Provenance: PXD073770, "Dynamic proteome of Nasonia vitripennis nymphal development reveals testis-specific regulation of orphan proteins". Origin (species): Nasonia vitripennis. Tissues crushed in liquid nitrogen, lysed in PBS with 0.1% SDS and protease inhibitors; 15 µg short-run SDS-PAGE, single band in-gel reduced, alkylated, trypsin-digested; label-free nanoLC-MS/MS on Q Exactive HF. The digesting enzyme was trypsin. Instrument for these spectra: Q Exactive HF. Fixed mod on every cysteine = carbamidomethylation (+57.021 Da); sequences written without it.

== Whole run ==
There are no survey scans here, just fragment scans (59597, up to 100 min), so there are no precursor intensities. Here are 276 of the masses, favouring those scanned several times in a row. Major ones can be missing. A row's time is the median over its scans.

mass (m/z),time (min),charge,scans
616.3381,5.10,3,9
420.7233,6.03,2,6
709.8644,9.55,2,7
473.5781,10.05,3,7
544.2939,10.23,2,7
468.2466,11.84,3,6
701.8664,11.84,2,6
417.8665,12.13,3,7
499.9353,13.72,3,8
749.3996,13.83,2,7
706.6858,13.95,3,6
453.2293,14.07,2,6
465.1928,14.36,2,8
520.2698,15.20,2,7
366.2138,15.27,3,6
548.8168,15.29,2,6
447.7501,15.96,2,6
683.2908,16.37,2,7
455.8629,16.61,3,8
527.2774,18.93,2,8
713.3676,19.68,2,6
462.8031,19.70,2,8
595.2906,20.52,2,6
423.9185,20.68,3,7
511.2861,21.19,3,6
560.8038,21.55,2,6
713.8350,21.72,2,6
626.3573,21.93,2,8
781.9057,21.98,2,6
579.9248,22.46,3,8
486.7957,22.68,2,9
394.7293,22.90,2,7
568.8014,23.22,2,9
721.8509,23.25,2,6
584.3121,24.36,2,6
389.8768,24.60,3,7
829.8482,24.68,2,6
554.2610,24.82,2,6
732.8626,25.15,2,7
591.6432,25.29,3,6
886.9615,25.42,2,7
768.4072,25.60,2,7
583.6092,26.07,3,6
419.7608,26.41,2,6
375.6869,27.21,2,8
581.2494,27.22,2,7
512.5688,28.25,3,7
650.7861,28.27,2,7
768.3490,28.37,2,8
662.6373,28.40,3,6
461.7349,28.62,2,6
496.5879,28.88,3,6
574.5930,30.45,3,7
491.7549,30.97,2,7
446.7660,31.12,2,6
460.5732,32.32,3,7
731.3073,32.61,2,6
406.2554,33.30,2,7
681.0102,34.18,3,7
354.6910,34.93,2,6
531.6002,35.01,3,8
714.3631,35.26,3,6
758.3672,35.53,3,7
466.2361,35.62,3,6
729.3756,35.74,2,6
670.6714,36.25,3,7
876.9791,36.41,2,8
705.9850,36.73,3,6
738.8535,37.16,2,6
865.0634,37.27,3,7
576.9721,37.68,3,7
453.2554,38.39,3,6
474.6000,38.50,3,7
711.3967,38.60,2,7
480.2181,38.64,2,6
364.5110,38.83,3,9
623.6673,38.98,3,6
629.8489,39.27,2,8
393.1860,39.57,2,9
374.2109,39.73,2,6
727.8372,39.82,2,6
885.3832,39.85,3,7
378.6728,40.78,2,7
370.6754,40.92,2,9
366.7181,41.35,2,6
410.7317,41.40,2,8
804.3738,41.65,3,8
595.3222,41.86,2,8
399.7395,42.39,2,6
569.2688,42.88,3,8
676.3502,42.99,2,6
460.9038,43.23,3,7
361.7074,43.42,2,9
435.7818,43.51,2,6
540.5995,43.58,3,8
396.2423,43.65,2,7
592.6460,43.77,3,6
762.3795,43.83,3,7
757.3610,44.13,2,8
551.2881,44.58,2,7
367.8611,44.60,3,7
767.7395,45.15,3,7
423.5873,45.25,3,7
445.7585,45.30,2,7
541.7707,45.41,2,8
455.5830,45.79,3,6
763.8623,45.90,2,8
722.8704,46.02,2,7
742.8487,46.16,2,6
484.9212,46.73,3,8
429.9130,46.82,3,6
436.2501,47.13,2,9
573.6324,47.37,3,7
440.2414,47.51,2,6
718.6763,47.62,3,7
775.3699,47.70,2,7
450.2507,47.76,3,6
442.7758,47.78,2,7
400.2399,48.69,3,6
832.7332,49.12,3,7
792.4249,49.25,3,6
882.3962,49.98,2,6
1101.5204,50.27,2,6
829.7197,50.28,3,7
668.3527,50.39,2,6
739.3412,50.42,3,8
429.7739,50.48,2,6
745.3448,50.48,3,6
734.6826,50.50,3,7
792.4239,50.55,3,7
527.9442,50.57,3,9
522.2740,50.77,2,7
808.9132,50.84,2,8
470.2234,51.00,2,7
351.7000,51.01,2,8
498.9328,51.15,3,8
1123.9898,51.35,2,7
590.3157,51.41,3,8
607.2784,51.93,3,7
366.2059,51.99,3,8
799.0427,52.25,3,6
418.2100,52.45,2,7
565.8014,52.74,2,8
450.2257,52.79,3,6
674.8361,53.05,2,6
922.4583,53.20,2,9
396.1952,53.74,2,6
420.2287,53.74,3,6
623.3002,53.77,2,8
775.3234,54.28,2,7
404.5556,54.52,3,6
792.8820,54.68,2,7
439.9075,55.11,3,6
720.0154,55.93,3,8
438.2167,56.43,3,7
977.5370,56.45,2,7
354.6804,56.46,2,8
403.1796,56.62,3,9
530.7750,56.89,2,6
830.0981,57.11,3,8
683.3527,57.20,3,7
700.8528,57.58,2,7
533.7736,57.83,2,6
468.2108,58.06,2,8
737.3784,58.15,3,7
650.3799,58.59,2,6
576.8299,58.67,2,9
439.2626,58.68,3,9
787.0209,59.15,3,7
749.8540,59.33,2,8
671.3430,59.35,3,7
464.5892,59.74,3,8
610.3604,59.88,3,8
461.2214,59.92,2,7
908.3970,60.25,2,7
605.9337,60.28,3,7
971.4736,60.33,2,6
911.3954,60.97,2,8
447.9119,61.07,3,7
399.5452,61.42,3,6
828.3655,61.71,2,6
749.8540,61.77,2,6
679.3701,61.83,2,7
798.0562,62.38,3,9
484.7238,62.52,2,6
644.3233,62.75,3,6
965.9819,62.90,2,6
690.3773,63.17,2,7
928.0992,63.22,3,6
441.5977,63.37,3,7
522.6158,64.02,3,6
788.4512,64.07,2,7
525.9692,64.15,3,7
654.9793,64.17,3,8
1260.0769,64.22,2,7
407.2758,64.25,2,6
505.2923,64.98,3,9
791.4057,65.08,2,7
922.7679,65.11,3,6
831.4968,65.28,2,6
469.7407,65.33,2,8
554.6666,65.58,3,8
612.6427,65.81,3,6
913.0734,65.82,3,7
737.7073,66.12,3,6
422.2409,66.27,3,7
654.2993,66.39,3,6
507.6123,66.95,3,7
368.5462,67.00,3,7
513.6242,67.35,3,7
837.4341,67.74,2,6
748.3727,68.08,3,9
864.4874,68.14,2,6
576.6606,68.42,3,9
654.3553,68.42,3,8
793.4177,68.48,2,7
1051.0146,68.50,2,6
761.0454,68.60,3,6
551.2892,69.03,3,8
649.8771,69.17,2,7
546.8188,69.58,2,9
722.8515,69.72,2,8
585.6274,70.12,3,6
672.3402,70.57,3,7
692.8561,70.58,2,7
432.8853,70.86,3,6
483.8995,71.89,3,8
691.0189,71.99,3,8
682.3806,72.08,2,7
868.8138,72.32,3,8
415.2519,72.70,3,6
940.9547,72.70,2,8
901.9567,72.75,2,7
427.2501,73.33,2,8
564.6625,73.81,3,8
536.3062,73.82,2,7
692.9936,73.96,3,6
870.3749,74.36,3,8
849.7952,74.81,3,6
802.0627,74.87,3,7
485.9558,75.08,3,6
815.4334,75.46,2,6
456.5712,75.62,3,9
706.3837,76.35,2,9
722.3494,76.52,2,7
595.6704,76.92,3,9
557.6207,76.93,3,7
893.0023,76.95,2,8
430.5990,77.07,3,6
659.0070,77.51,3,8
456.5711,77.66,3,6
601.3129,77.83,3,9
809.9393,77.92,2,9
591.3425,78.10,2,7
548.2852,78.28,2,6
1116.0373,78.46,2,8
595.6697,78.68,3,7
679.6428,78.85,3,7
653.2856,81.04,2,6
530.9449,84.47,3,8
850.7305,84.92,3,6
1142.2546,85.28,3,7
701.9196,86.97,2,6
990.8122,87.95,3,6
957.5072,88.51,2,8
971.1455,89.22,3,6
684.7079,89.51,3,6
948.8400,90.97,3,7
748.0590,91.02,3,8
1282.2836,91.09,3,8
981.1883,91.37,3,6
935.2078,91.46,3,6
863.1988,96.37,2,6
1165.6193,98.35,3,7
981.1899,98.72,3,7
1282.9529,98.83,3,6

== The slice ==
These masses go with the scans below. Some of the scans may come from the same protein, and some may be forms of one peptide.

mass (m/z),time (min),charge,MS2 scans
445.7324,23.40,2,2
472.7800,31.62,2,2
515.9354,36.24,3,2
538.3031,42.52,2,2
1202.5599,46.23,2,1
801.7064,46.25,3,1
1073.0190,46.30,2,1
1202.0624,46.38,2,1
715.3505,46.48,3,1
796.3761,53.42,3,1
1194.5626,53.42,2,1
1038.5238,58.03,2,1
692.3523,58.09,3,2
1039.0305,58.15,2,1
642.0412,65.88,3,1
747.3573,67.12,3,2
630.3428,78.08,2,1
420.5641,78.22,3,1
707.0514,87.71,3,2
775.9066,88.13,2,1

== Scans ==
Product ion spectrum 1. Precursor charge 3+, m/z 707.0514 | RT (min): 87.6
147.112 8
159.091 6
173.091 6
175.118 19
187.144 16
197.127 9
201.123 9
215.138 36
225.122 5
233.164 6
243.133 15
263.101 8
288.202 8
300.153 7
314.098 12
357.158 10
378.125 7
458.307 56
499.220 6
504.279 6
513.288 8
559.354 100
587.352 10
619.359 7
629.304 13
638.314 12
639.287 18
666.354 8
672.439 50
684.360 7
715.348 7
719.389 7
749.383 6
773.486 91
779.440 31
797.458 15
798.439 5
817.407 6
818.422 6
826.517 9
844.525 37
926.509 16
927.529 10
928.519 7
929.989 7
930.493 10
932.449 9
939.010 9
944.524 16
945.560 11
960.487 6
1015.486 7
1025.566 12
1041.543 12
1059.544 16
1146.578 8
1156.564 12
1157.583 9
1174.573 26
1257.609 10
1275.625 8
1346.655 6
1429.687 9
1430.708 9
Peptide matches:
1. ELGIRDIFDDTATLTGILR | confident, 99%
Protein: Serpin domain-containing protein (A0A7M7H4H3)
Ion assignments:
TA internal	173.091
y1	175.118
a2	215.138
b2-H2O	225.122
b2	243.133
FD internal	263.101
y2	288.202
b3	300.153
y4	458.307
y5	559.354
b11-H2O++	629.304
b11++	638.314
b6-H2O	666.354
y6	672.439
b6	684.360
b13-H2O++	715.348
y7	773.486
b7-H2O	779.440
b7	797.458
y8-H2O	826.517
y8	844.525
b8-H2O	926.509
y17-H2O++	929.989
y17-NH3++	930.493
y17++	939.010
b8	944.524
y9	945.560
b9-H2O	1041.543
b9	1059.544
a10	1146.578
b10-H2O	1156.564
b10	1174.573
b11-H2O	1257.609
b11	1275.625
b12	1346.655
b13-H2O	1429.687

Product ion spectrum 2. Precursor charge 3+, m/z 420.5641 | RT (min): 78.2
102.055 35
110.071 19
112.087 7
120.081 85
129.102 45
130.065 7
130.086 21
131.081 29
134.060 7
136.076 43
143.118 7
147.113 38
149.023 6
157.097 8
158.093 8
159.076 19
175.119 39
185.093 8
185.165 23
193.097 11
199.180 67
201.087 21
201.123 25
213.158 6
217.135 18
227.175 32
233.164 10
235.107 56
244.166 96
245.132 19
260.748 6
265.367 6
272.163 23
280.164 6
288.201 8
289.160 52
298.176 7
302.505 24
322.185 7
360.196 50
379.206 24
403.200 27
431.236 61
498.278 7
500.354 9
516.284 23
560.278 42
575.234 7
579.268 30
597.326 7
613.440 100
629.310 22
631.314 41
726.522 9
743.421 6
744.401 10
Peptide matches:
1. SALMILAEAAGGR | confident, 99%
Protein: Serpin domain-containing protein (A0A7M7H4H3)
Ion assignments:
immonium E	102.055
immonium R-NH3	112.087
a2	131.081
y1-NH3	158.093
b2	159.076
y1	175.119
a3	244.166
b3	272.163
y3	289.160
y4	360.196
b4	403.200
y5	431.236
b5-H2O	498.278
b5	516.284
y6	560.278
y7	631.314
y8	744.401

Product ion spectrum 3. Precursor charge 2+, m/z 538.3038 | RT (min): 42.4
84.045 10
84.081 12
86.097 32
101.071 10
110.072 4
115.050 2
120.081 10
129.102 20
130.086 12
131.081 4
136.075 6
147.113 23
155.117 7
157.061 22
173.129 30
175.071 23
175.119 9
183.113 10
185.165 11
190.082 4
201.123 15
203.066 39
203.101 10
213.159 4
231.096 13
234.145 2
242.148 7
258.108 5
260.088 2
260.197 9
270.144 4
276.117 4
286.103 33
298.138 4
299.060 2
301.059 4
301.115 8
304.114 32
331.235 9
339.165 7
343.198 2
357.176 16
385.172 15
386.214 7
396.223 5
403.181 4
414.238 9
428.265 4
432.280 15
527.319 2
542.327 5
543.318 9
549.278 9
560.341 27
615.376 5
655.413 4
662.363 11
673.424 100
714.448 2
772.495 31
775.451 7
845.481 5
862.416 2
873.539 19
Peptide matches:
1. SDTVLQTAIK | confident, 99%
Protein: Serpin domain-containing protein (A0A7M7H4H3)
Ion assignments:
immonium Q-NH3	84.045
immonium K-NH3	84.081
immonium L/I	86.097
immonium Q	101.071
y1-H2O	129.102
y1-NH3	130.086
y1	147.113
TV-CO internal	173.129
a2	175.071
TV-H2O internal	183.113
VL-CO internal	185.165
TV internal	201.123
b2	203.066
VL internal	213.159
LQ internal	242.148
y2	260.197
a3	276.117
b3-H2O	286.103
b3	304.114
y3	331.235
LQT internal	343.198
b4-H2O	385.172
b4	403.181
LQTA internal	414.238
y8-H2O++	428.265
y4	432.280
y5-H2O	542.327
y5-NH3	543.318
y5	560.341
y6-H2O	655.413
y6	673.424
y7	772.495
y8	873.539

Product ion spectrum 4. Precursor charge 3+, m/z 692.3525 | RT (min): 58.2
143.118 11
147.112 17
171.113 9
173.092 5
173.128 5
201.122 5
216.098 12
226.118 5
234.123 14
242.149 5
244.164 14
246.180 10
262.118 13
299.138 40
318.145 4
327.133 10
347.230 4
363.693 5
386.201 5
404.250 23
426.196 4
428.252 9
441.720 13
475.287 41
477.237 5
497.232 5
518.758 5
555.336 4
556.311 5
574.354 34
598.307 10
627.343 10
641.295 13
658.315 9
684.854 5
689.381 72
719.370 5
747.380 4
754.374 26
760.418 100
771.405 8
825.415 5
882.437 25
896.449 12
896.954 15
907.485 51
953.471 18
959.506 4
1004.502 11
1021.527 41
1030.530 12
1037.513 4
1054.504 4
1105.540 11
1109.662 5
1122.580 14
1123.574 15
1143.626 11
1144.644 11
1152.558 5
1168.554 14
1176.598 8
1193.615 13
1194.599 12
Peptide matches:
1. YYKGELQATNFADVAGTVK | confident, 99%
Protein: Serpin domain-containing protein (A0A7M7H4H3)
Ion assignments:
VA-CO internal	143.118
y1	147.112
VA internal	171.113
AT internal	173.092
TV-CO internal	173.128
TV internal	201.122
TN internal	216.098
NF-CO internal	234.123
LQ internal	242.149
y2	246.180
NF internal	262.118
a2	299.138
b2	327.133
y3	347.230
y4	404.250
KGEL internal	428.252
b7++	441.720
y5	475.287
b8++	477.237
b9-H2O++	518.758
y6	574.354
b5	641.295
b11++	658.315
y7	689.381
b6	754.374
y8	760.418
b7	882.437
y9	907.485
b8	953.471
y10-NH3	1004.502
y10	1021.527
y11-NH3	1105.540
y11	1122.580
y11 isotope	1123.574
b10	1168.554
y12	1193.615

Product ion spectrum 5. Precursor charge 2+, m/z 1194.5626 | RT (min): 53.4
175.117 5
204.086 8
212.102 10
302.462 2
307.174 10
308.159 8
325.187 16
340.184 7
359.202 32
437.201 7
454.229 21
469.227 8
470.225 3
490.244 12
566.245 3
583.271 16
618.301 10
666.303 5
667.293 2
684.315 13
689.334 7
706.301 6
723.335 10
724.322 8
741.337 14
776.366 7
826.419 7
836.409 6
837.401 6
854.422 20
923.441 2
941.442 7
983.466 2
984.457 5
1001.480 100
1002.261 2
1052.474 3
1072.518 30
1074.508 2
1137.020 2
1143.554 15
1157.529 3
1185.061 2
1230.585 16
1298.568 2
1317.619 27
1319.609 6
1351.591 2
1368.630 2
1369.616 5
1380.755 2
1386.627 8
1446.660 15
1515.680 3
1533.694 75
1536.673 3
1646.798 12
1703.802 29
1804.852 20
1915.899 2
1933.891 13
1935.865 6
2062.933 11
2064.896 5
Peptide matches:
1. NPLEETGISESSAAPQSAQMPSR picked at isotope +1 | confident, 99%
Protein: Serpin domain-containing protein (A0A7M7H4H3)
Ion assignments:
y1	175.117
b2	212.102
b3-H2O	307.174
b3-NH3	308.159
b3	325.187
PLE internal	340.184
y3	359.202
b4-NH3	437.201
b4	454.229
PLEE internal	469.227
y4	490.244
b5-NH3	566.245
b5	583.271
y5	618.301
b6-H2O	666.303
b6-NH3	667.293
b6	684.315
y6	689.334
b7-H2O	723.335
b7-NH3	724.322
b7	741.337
y7	776.366
b8-H2O	836.409
b8-NH3	837.401
b8	854.422
b9-H2O	923.441
b9	941.442
y9-H2O	983.466
y9-NH3	984.457
y9	1001.480
b10-H2O	1052.474
y10	1072.518
y22++	1137.020
y11	1143.554
b11	1157.529
p-H2O++	1185.061
y12	1230.585
b13-NH3	1298.568
y13	1317.619
b14-H2O	1368.630
b14-NH3	1369.616
b14	1386.627
y14	1446.660
y15-H2O	1515.680
y15	1533.694
y16	1646.798
y17	1703.802
y18	1804.852
y19-H2O	1915.899
y19	1933.891
y20	2062.933

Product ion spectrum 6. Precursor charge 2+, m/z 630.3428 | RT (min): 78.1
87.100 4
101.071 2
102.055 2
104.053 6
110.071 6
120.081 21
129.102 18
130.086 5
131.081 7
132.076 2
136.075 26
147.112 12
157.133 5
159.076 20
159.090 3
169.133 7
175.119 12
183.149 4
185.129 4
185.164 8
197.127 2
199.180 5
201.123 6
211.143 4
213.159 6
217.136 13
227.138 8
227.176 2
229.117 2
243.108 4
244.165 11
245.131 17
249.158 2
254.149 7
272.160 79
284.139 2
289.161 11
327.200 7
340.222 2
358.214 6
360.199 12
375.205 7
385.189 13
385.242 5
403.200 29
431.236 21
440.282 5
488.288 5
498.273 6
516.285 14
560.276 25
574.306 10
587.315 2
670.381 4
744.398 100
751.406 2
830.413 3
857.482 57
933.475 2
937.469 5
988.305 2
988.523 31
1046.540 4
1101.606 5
The same neutral mass as scan 2, in a different charge state and at about the same time. Recurring here: that scan's b4, b5, y1, y3, y4, y5, y6 and y8.
Peptide matches:
1. SALMILAEAAGGR | confident, 99%
Protein: Serpin domain-containing protein (A0A7M7H4H3)
Ion assignments:
immonium E	102.055
immonium M	104.053
a2	131.081
AL-CO internal	157.133
b2	159.076
y1	175.119
AL internal	185.129
IL-CO internal	199.180
LM-CO internal	217.136
IL internal	227.176
a3	244.165
LM internal	245.131
b3-H2O	254.149
b3	272.160
y3	289.161
LMI internal	358.214
y4	360.199
a4	375.205
b4-H2O	385.189
b4	403.200
y5	431.236
a5	488.288
b5-H2O	498.273
b5	516.285
y6	560.276
y8	744.398
y9	857.482
y10	988.523
y11	1101.606

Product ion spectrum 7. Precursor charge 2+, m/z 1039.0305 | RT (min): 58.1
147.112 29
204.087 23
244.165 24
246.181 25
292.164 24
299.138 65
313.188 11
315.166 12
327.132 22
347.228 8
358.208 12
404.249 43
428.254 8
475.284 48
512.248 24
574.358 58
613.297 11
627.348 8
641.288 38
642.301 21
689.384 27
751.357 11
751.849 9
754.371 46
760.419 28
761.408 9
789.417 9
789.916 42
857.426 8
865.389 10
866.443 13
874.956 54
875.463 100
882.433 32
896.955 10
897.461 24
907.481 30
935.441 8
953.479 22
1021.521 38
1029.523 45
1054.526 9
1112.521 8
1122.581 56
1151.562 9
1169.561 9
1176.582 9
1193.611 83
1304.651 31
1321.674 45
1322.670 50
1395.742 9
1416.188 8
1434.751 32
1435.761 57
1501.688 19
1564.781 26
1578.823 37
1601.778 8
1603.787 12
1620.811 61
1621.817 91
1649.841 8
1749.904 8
Peptide matches:
1. YYKGELQATNFADVAGTVK picked at isotope +2 | confident, 99%
Protein: Serpin domain-containing protein (A0A7M7H4H3)
Ion assignments:
y1	147.112
y2	246.181
YK internal	292.164
a2	299.138
LQA internal	313.188
KGE internal	315.166
b2	327.132
y3	347.228
y4	404.249
y5	475.284
b4	512.248
y6	574.358
a5	613.297
b5	641.288
y7	689.384
b13++	751.357
b6	754.371
y8	760.419
y17-NH3++	866.443
y17++	874.956
y17++ isotope	875.463
b7	882.433
y9	907.481
b8	953.479
y10	1021.521
p-NH3++	1029.523
b9	1054.526
y11	1122.581
y12-NH3	1176.582
y12	1193.611
y13-NH3	1304.651
y13	1321.674
y13 isotope	1322.670
y14	1434.751
y14 isotope	1435.761
b13	1501.688
y16-NH3	1603.787
y16	1620.811
y16 isotope	1621.817

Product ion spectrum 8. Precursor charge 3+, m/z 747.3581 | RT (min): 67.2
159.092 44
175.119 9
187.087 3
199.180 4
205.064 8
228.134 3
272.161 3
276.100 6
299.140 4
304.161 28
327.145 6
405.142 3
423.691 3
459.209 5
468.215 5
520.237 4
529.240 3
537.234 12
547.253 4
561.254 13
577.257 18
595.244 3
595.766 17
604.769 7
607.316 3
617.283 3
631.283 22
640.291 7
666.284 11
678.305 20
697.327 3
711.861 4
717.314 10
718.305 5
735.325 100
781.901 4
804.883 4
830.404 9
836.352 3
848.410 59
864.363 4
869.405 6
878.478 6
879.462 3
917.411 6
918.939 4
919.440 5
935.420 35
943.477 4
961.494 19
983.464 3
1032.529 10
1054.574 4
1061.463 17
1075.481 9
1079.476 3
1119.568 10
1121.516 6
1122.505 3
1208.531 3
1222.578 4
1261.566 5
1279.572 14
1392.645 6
Peptide matches:
1. VGGHEDAPTAWSAIIGTGTDER | confident, 99%
Protein: Serpin domain-containing protein (A0A7M7H4H3)
Ion assignments:
immonium W	159.092
y1	175.119
SAI internal	272.161
y2	304.161
b9-H2O++	423.691
b10-H2O++	459.209
b10++	468.215
y4	520.237
b11++	561.254
y5	577.257
b6	595.244
b12-H2O++	595.766
b12++	604.769
b13-H2O++	631.283
b13++	640.291
b7	666.284
y6	678.305
y7-H2O	717.314
y7-NH3	718.305
y7	735.325
y8-H2O	830.404
y8	848.410
b10-H2O	917.411
b10	935.420
y9-H2O	943.477
y9	961.494
y10	1032.529
y11	1119.568
b12	1208.531
b13-H2O	1261.566
b13	1279.572
b14	1392.645

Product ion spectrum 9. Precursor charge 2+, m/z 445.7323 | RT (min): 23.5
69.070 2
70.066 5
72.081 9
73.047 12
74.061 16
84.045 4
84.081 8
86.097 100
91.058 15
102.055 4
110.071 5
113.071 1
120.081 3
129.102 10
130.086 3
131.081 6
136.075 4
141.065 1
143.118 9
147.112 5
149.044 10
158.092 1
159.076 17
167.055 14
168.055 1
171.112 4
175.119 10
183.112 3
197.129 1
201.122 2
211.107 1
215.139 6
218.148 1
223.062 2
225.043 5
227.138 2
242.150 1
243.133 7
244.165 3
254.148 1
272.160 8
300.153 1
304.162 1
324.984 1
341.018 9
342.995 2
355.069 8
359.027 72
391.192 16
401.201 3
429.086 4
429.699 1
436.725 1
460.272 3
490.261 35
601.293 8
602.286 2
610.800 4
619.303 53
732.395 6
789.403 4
Peptide matches:
1. TGIEVSER | confident, 99%
Protein: Serpin domain-containing protein (A0A7M7H4H3)
Ion assignments:
immonium V	72.081
a1	74.061
immonium E-H2O	84.045
immonium L/I	86.097
immonium E	102.055
a2	131.081
b2-H2O	141.065
GI-CO internal	143.118
y1-NH3	158.092
b2	159.076
GI internal	171.112
y1	175.119
IE-CO internal	215.139
IE internal	243.133
a3	244.165
b3-H2O	254.148
b3	272.160
GIE internal	300.153
y2	304.162
y3	391.192
b4	401.201
p-H2O++	436.725
y4	490.261
y5-H2O	601.293
y5	619.303
y7	789.403

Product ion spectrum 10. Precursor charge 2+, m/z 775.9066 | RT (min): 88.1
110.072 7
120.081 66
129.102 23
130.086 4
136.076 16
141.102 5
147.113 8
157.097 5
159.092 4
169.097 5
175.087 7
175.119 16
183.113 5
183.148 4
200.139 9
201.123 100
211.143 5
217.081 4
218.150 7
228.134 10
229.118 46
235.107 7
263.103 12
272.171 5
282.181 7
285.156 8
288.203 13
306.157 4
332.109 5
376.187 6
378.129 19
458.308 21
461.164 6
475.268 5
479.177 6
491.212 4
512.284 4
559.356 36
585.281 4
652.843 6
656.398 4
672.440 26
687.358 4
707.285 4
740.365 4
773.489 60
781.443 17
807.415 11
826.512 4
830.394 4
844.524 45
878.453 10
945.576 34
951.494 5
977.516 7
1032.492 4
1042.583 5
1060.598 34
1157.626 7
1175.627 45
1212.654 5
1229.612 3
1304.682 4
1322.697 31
Relative to scan 1, this peptide measures about 568.33 Da lighter. Recurring here: that scan's y1, y2, y4, y5, y6, y7, y8 and y9. Moved by the same mass: that scan's b7 to 229.118 (b2 here), b8 to 376.187 (b3 here), b9 to 491.212 (b4 here), b11 to 707.285 (b6 here).
Peptide matches:
1. DIFDDTATLTGILR | confident, 99%
Protein: Serpin domain-containing protein (A0A7M7H4H3)
Ion assignments:
immonium F	120.081
y1	175.119
a2	201.123
DT internal	217.081
b2	229.118
FD-CO internal	235.107
FD internal	263.103
y2	288.203
DDT internal	332.109
b3	376.187
FDD internal	378.129
y4	458.308
FDDT internal	479.177
b4	491.212
y5	559.356
y12-H2O++	652.843
y6	672.440
b6	707.285
y7	773.489
y8-H2O	826.512
y8	844.524
y9	945.576
y10-H2O	1042.583
y10	1060.598
y11-H2O	1157.626
y11	1175.627
y12-H2O	1304.682
y12	1322.697
Likely interfering peptide: GVQYLNEIKDSVVAGFQWAAK, 3+, precursor 775.08. Ions: y1 147.113, b2 157.097, y2 218.150, b3 285.156, y4 475.268, y7 807.415, y8 878.453, y9 977.516

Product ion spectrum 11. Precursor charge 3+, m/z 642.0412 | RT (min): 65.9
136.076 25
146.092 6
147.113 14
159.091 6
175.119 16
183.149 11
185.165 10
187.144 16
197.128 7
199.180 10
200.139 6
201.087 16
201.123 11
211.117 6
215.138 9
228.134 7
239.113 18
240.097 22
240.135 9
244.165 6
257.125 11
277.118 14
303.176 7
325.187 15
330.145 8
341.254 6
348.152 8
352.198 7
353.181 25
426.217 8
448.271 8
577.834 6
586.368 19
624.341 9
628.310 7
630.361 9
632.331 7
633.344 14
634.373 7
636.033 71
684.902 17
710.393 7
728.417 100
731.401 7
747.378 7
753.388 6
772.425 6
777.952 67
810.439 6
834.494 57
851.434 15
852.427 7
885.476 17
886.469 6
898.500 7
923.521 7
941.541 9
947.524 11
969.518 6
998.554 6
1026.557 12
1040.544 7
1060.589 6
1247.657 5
Peptide matches:
1. QQIVSTLRLPSDVAQIR | fairly confident, 90%
Protein: Serpin domain-containing protein (A0A7M7H4H3)
Ion assignments:
y1	175.119
TL-CO internal	187.144
TL-H2O internal	197.128
TL internal	215.138
b2-H2O	239.113
b2-NH3	240.097
b2	257.125
b3-H2O	352.198
b3-NH3	353.181
y10++	577.834
y5	586.368
y11++	634.373
p-H2O+++	636.033
y12++	684.902
y13++	728.417
y14++	777.952
b15-NH3++	810.439
y15++	834.494
y8	885.476
y9	998.554

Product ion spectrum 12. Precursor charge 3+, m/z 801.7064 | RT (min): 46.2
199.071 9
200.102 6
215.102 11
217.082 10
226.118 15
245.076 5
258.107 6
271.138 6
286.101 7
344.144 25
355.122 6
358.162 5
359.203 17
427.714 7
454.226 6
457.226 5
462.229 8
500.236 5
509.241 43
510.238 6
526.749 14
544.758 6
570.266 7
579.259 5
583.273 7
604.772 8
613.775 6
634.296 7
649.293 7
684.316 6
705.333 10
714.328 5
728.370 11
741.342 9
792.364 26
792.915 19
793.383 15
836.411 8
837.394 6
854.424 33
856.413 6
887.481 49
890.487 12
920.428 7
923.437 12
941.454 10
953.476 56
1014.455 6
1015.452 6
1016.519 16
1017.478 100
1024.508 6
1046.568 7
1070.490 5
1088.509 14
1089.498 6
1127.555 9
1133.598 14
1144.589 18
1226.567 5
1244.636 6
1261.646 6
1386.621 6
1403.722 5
Peptide matches:
1. NPLEETGISESSAAPQSAQM[Oxidation]PSR | confident, 99%
Protein: Serpin domain-containing protein (A0A7M7H4H3)
Ion assignments:
SE-H2O internal	199.071
AQ internal	200.102
SE internal	217.082
PQ internal	226.118
y3	359.203
b4	454.226
y9-H2O++	500.236
y9++	509.241
y10++	544.758
b5	583.273
y5	634.296
b6	684.316
y6	705.333
y7-CH4SO	728.370
b7	741.342
y7	792.364
b8-H2O	836.411
b8-NH3	837.394
b8	854.424
y8	920.428
b9-H2O	923.437
b9	941.454
y9-CH4SO	953.476
y9	1017.478
y10-CH4SO	1024.508
b10	1070.490
y10	1088.509
b12-H2O	1226.567
b14	1386.621
Likely interfering peptide: VDEIQEPAESTLAAK, 2+, precursor 800.91. Ions: b2 215.102, b3 344.144, b4 457.226, b6 714.328, y9 887.481, y10 1016.519

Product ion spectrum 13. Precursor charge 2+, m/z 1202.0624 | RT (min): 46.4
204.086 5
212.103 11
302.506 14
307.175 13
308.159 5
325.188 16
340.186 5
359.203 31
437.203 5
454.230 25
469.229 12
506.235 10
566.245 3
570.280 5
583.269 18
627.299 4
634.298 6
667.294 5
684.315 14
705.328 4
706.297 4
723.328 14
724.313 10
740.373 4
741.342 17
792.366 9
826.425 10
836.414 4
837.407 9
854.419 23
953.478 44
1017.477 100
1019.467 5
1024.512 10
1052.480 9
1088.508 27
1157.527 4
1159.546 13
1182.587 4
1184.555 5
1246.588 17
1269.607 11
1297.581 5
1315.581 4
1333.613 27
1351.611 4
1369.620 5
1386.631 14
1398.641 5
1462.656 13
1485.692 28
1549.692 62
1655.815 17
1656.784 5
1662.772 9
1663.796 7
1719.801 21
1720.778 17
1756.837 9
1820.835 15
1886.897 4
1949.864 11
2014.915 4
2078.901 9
Same neutral mass as scan 12, at another charge and at about the same time. The peaks in common include that scan's b8, b14, y3, y5, y6, y7, y9 and y10.
Peptide matches:
1. NPLEETGISESSAAPQSAQM[Oxidation]PSR | confident, 99%
Protein: Serpin domain-containing protein (A0A7M7H4H3)
Ion assignments:
b2	212.103
b3-H2O	307.175
b3-NH3	308.159
b3	325.188
PLE internal	340.186
y3	359.203
b4-NH3	437.203
b4	454.230
PLEE internal	469.229
y4	506.235
b5-NH3	566.245
b5	583.269
PLEETG internal	627.299
y5	634.298
b6-NH3	667.294
b6	684.315
y6	705.328
b7-H2O	723.328
b7-NH3	724.313
b7	741.342
y7	792.366
a8	826.425
b8-H2O	836.414
b8-NH3	837.407
b8	854.419
y9-CH4SO	953.478
y9	1017.477
y10-CH4SO	1024.512
b10-H2O	1052.480
y10	1088.508
b11	1157.527
y11	1159.546
y12-CH4SO	1182.587
y12	1246.588
y13-CH4SO	1269.607
b13-H2O	1297.581
b13	1315.581
y13	1333.613
b14-NH3	1369.620
b14	1386.631
y14	1462.656
y15-CH4SO	1485.692
y15	1549.692
y16	1662.772
y17	1719.801
y18-CH4SO	1756.837
y18	1820.835
y19	1949.864
y20-CH4SO	2014.915
y20	2078.901

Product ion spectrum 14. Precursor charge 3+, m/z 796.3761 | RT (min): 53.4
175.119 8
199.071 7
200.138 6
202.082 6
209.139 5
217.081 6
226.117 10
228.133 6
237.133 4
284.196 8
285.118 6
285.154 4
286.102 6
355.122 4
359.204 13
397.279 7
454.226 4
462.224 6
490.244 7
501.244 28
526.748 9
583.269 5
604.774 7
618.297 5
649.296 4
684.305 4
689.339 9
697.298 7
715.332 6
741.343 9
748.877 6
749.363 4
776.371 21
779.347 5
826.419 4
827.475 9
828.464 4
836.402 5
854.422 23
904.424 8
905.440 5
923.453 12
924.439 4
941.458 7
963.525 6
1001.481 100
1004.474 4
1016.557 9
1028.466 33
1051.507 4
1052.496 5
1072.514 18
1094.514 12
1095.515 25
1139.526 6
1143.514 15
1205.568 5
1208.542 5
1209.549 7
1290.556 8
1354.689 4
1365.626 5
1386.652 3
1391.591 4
Against scan 12, this peptide measures about 15.99 Da lighter. The peaks in common include that scan's b4, b5, b7, b8, b9 and y3. Moved by the same mass: that scan's y5 to 618.297, y6 to 689.339, y7 to 776.371, y8 to 904.424, y9 to 1001.481.
Peptide matches:
1. NPLEETGISESSAAPQSAQMPSR | confident, 98%
Protein: Serpin domain-containing protein (A0A7M7H4H3)
Ion assignments:
y1	175.119
SE-H2O internal	199.071
SE internal	217.081
PQ internal	226.117
y3	359.204
b4	454.226
y4	490.244
y9++	501.244
b5	583.269
y5	618.297
y6	689.339
y14-NH3++	715.332
b7	741.343
y7	776.371
b8-H2O	836.402
b8	854.422
y8	904.424
b9-H2O	923.453
b9-NH3	924.439
b9	941.458
y9	1001.481
b10-H2O	1052.496
y10	1072.514
b11-H2O	1139.526
b14	1386.652

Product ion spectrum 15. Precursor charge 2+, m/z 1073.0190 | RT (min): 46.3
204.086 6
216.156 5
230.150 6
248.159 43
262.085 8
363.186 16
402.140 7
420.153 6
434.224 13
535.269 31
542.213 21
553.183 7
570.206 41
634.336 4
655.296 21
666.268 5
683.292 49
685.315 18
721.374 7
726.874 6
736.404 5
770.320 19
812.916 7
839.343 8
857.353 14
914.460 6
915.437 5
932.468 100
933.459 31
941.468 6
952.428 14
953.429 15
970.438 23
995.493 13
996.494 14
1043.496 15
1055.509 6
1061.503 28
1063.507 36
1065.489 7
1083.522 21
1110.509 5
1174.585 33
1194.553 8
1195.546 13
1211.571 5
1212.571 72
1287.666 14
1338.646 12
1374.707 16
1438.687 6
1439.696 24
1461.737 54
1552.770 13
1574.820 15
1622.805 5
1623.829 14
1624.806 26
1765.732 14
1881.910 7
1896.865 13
Peptide matches:
1. CTNGHISSILEPNSVTADTK picked at isotope +1 | confident, 99%
Protein: Serpin domain-containing protein (A0A7M7H4H3)
Ion assignments:
y2-H2O	230.150
y2	248.159
b2	262.085
y3	363.186
y4	434.224
y5	535.269
a5	542.213
b5-NH3	553.183
b5	570.206
y6	634.336
a6	655.296
b6-NH3	666.268
b6	683.292
y7	721.374
b7	770.320
b8-H2O	839.343
b8	857.353
y9-H2O	914.460
y9-NH3	915.437
y9	932.468
y18-NH3++	933.459
b9-H2O	952.428
b9-H2O isotope	953.429
b9	970.438
y10-H2O	1043.496
y10	1061.503
p-H2O++	1063.507
b10	1083.522
y11	1174.585
b11-H2O	1194.553
b11-NH3	1195.546
b11	1212.571
y12	1287.666
y13	1374.707
y14	1461.737
y15	1574.820
b18	1896.865

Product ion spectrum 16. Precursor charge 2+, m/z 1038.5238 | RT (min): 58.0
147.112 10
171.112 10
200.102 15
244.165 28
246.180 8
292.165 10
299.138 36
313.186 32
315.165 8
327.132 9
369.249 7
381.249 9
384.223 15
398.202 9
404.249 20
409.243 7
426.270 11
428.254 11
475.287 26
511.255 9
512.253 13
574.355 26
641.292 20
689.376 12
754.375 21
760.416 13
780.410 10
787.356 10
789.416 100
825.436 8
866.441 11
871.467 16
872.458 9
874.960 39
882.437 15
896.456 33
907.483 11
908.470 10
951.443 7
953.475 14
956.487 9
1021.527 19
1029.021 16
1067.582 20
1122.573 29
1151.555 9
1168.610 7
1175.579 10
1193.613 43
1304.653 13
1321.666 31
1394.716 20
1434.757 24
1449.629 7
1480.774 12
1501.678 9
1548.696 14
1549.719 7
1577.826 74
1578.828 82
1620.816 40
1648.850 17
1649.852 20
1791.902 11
Peptide matches:
1. YYKGELQATNFADVAGTVK picked at isotope +1 | confident, 99%
Protein: Serpin domain-containing protein (A0A7M7H4H3)
Ion assignments:
y1	147.112
VA internal	171.112
QA internal	200.102
y2	246.180
YK internal	292.165
a2	299.138
LQA internal	313.186
KGE internal	315.165
b2	327.132
y4	404.249
y5	475.287
b4	512.253
y6	574.355
b5	641.292
y7	689.376
b6	754.375
y8	760.416
y17-NH3++	866.441
y17++	874.960
b7	882.437
y9	907.483
b8	953.475
y18++	956.487
y10	1021.527
p-H2O++	1029.021
y11	1122.573
y12	1193.613
y13-NH3	1304.653
y13	1321.666
y14	1434.757
b13	1501.678
y16	1620.816

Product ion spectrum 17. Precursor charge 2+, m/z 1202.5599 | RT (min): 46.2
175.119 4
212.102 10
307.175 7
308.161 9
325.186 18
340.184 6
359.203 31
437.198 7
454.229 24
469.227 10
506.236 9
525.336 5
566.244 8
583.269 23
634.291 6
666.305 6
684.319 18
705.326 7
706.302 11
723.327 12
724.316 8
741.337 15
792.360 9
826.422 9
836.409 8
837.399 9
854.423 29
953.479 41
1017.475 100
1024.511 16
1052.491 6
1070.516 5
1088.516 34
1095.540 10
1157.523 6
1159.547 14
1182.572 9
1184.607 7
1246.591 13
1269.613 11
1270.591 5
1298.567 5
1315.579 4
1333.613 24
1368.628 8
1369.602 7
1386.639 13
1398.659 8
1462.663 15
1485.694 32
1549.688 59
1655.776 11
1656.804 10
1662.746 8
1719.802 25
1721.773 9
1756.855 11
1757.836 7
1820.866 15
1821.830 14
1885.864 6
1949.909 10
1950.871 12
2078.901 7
Peptide matches:
1. NPLEETGISESSAAPQSAQM[Oxidation]PSR picked at isotope +1 | confident, 99%
Protein: Serpin domain-containing protein (A0A7M7H4H3)
Ion assignments:
y1	175.119
b2	212.102
b3-H2O	307.175
b3-NH3	308.161
b3	325.186
PLE internal	340.184
y3	359.203
b4-NH3	437.198
b4	454.229
PLEE internal	469.227
y4	506.236
b5-NH3	566.244
b5	583.269
y5	634.291
b6-H2O	666.305
b6	684.319
y6	705.326
b7-H2O	723.327
b7-NH3	724.316
b7	741.337
y7	792.360
b8-H2O	836.409
b8-NH3	837.399
b8	854.423
y9-CH4SO	953.479
y9	1017.475
y10-CH4SO	1024.511
b10-H2O	1052.491
b10	1070.516
y10	1088.516
b11	1157.523
y11	1159.547
y12	1246.591
y13-CH4SO	1269.613
b13-NH3	1298.567
b13	1315.579
y13	1333.613
b14-H2O	1368.628
b14-NH3	1369.602
b14	1386.639
y14-CH4SO	1398.659
y14	1462.663
y15-CH4SO	1485.694
y15	1549.688
y16	1662.746
y17	1719.802
y18	1820.866
y19	1949.909
y20	2078.901

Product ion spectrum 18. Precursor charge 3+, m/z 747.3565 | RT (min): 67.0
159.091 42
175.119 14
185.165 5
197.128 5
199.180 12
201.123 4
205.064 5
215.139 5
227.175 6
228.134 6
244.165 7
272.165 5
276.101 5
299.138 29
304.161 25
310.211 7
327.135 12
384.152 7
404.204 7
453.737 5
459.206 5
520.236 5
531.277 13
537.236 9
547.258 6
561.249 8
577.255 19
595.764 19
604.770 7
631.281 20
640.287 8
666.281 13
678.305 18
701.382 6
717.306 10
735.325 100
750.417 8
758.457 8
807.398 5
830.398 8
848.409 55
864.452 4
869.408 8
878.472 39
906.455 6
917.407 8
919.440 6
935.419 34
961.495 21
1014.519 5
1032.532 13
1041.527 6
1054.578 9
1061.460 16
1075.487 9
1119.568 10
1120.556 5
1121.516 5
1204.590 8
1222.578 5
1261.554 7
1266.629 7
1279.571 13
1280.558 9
Same precursor as scan 8 and at about the same time. The peaks in common include scan 8's y4, y5, y6, y7, y8, y9, y10 and y11.
Peptide matches:
1. VGGHEDAPTAWSAIIGTGTDER | confident, 99%
Protein: Serpin domain-containing protein (A0A7M7H4H3)
Ion assignments:
immonium W	159.091
y1	175.119
II-CO internal	199.180
II internal	227.175
y2	304.161
b10-H2O++	459.206
y4	520.236
b11++	561.249
y5	577.255
b12-H2O++	595.764
b12++	604.770
b13-H2O++	631.281
b13++	640.287
b7	666.281
y6	678.305
y7	735.325
y8-H2O	830.398
y8	848.409
b10-H2O	917.407
b10	935.419
y9	961.495
y10-H2O	1014.519
y10	1032.532
y11	1119.568
b13-H2O	1261.554
b13	1279.571

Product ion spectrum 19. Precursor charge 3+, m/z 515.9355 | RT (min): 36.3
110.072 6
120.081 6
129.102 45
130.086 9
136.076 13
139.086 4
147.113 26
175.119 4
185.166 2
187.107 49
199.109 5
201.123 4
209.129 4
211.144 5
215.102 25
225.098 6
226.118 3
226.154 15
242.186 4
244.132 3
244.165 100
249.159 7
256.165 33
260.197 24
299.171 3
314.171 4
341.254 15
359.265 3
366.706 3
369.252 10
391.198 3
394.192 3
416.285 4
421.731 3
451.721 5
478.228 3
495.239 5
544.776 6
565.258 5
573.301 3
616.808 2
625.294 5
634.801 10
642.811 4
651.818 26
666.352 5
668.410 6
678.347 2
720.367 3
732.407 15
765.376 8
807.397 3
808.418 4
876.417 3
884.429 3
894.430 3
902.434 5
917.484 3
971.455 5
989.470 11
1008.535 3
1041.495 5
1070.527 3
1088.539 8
Peptide matches:
1. DVVSHSISSFKDPK | confident, 99%
Protein: Serpin domain-containing protein (A0A7M7H4H3)
Ion assignments:
immonium H	110.072
immonium F	120.081
y1-H2O	129.102
y1-NH3	130.086
y1	147.113
a2	187.107
SI internal	201.123
b2	215.102
SH internal	225.098
y2-H2O	226.154
y2	244.165
b3	314.171
FKD internal	391.198
SFKD internal	478.228
y10++	573.301
b6	625.294
b12-H2O++	642.811
b12++	651.818
y12++	666.352
b7-H2O	720.367
b8-H2O	807.397
y7	808.418
b9-H2O	894.430
y9	1008.535
b10-H2O	1041.495

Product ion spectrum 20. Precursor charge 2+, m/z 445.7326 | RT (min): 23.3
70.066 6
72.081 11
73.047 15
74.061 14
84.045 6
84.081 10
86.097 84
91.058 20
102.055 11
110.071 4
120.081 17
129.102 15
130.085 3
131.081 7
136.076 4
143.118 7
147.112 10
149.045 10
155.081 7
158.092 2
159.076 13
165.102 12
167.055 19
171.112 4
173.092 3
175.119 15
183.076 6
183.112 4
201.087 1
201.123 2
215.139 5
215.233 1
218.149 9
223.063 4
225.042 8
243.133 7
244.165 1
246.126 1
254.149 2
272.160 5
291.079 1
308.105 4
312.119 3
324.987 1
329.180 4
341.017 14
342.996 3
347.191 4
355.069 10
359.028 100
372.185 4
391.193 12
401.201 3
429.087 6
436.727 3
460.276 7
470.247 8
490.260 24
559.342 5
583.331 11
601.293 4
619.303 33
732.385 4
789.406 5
Same precursor as scan 9 and at about the same time. The peaks in common include scan 9's b2, b3, b4, y1, y3, y4, y5 and y7.
Peptide matches:
1. TGIEVSER | confident, 99%
Protein: Serpin domain-containing protein (A0A7M7H4H3)
Ion assignments:
immonium V	72.081
a1	74.061
immonium E-H2O	84.045
immonium L/I	86.097
immonium E	102.055
a2	131.081
y1-NH3	158.092
b2	159.076
y1	175.119
a3	244.165
b3-H2O	254.149
b3	272.160
y3	391.193
b4	401.201
p-H2O++	436.727
y4	490.260
y5-H2O	601.293
y5	619.303
y6	732.385
y7	789.406

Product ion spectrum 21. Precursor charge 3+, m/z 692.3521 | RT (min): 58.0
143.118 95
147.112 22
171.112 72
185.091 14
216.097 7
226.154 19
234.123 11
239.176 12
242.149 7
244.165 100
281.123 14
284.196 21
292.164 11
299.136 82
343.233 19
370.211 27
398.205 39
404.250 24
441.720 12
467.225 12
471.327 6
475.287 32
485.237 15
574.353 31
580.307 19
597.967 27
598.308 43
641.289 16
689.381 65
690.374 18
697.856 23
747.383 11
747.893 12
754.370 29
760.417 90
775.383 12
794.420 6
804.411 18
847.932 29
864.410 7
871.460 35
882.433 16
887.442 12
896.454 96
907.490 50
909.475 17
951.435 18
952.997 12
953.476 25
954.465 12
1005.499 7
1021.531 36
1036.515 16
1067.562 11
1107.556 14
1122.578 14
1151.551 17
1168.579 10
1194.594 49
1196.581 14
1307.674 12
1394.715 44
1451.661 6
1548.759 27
Same precursor as scan 4 and at about the same time. Shared peaks include scan 4's y4, y5, y6, y7, y8, y9, y10 and y11.
Peptide matches:
1. YYKGELQATNFADVAGTVK | confident, 99%
Protein: Serpin domain-containing protein (A0A7M7H4H3)
Ion assignments:
y1	147.112
a2	299.136
y4	404.250
b7++	441.720
y5	475.287
y6	574.353
b5	641.289
y7	689.381
b6	754.370
y8	760.417
b7	882.433
y9	907.490
b8	953.476
y10	1021.531
b9-H2O	1036.515
y11	1122.578
Likely interfering peptide: GILPSNVSISAQNCYKVPK, 3+, precursor 692.37. Ions: b2 171.112, y2 244.165, b3 284.196, y3 343.233, y4 471.327, y6 794.420, y9 1107.556, y10 1194.594, y11 1307.674, y12 1394.715

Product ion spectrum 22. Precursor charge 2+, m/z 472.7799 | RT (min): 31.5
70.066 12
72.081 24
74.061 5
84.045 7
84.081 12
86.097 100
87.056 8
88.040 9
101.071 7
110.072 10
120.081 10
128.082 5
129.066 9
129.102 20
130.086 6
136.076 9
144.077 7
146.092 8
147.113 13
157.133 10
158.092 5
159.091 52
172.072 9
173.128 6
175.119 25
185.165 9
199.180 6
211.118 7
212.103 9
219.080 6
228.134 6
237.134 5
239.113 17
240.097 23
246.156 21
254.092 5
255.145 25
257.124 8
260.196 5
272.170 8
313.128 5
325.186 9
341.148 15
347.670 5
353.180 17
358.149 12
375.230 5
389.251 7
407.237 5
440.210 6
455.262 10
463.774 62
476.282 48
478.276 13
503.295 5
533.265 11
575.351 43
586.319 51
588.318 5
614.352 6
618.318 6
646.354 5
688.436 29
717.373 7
Peptide matches:
1. QQIVSTLR | confident, 99%
Protein: Serpin domain-containing protein (A0A7M7H4H3)
Ion assignments:
immonium V	72.081
immonium T	74.061
immonium Q-NH3	84.045
immonium L/I	86.097
a1	101.071
y1-NH3	158.092
y1	175.119
b2-H2O	239.113
b2-NH3	240.097
b2	257.124
b3-NH3	353.180
y3	389.251
p-H2O++	463.774
y4	476.282
y5	575.351
y6	688.436

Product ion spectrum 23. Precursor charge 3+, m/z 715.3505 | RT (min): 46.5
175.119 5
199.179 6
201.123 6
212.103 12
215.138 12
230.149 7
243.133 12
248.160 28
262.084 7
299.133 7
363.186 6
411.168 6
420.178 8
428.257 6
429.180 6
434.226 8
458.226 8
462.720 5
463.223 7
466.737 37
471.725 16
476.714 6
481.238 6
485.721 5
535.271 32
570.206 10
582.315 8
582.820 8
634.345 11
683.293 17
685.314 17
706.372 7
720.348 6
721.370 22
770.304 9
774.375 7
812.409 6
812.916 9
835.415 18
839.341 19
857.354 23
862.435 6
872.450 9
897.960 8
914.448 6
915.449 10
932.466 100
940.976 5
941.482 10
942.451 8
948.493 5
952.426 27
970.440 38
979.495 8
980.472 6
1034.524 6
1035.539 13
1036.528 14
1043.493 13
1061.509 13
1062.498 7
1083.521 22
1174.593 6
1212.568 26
Peptide matches:
1. CTNGHISSILEPNSVTADTK | confident, 99%
Protein: Serpin domain-containing protein (A0A7M7H4H3)
Ion assignments:
IS internal	201.123
PN internal	212.103
LE-CO internal	215.138
y2-H2O	230.149
LE internal	243.133
y2	248.160
b2	262.084
PNS internal	299.133
y3	363.186
b8-H2O++	420.178
b8++	429.180
y4	434.226
y9-NH3++	458.226
y9++	466.737
b9-H2O++	476.714
b9++	485.721
y5	535.271
b5	570.206
y6	634.345
b6	683.293
y7	721.370
y8	835.415
b8-H2O	839.341
b8	857.354
y9-H2O	914.448
y9-NH3	915.449
y9	932.466
b9-H2O	952.426
b9	970.440
y10-H2O	1043.493
y10	1061.509
b10	1083.521
y11	1174.593
b11	1212.568

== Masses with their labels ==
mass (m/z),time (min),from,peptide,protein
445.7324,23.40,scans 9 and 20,TGIEVSER,Serpin domain-containing protein (A0A7M7H4H3)
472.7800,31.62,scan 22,QQIVSTLR,Serpin domain-containing protein (A0A7M7H4H3)
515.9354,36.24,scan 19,DVVSHSISSFKDPK,Serpin domain-containing protein (A0A7M7H4H3)
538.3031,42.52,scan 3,SDTVLQTAIK,Serpin domain-containing protein (A0A7M7H4H3)
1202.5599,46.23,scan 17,NPLEETGISESSAAPQSAQM[Oxidation]PSR picked at isotope +1,Serpin domain-containing protein (A0A7M7H4H3)
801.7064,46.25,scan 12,NPLEETGISESSAAPQSAQM[Oxidation]PSR,Serpin domain-containing protein (A0A7M7H4H3)
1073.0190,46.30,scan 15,CTNGHISSILEPNSVTADTK picked at isotope +1,Serpin domain-containing protein (A0A7M7H4H3)
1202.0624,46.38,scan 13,NPLEETGISESSAAPQSAQM[Oxidation]PSR,Serpin domain-containing protein (A0A7M7H4H3)
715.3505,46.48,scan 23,CTNGHISSILEPNSVTADTK,Serpin domain-containing protein (A0A7M7H4H3)
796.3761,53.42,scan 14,NPLEETGISESSAAPQSAQMPSR,Serpin domain-containing protein (A0A7M7H4H3)
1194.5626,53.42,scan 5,NPLEETGISESSAAPQSAQMPSR picked at isotope +1,Serpin domain-containing protein (A0A7M7H4H3)
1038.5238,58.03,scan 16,YYKGELQATNFADVAGTVK picked at isotope +1,Serpin domain-containing protein (A0A7M7H4H3)
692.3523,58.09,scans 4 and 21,YYKGELQATNFADVAGTVK,Serpin domain-containing protein (A0A7M7H4H3)
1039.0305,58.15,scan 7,YYKGELQATNFADVAGTVK picked at isotope +2,Serpin domain-containing protein (A0A7M7H4H3)
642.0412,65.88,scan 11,QQIVSTLRLPSDVAQIR,Serpin domain-containing protein (A0A7M7H4H3)
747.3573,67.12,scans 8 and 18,VGGHEDAPTAWSAIIGTGTDER,Serpin domain-containing protein (A0A7M7H4H3)
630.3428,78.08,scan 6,SALMILAEAAGGR,Serpin domain-containing protein (A0A7M7H4H3)
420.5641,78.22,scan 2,SALMILAEAAGGR,Serpin domain-containing protein (A0A7M7H4H3)
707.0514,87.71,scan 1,ELGIRDIFDDTATLTGILR,Serpin domain-containing protein (A0A7M7H4H3)
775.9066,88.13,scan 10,DIFDDTATLTGILR,Serpin domain-containing protein (A0A7M7H4H3)

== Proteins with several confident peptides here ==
- Scans 1, 2, 3, 4, 5, 6, 7, 8, 9, 10, 11, 12, 13, 14, 15, 16, 17, 18, 19, 20, 21, 22 and 23: 12 peptides of Serpin domain-containing protein (A0A7M7H4H3). These scans cover residues 319-337, 354-361, 408-452, 481-493, 496-536, 556-574 and 583-602 of its 826 residues.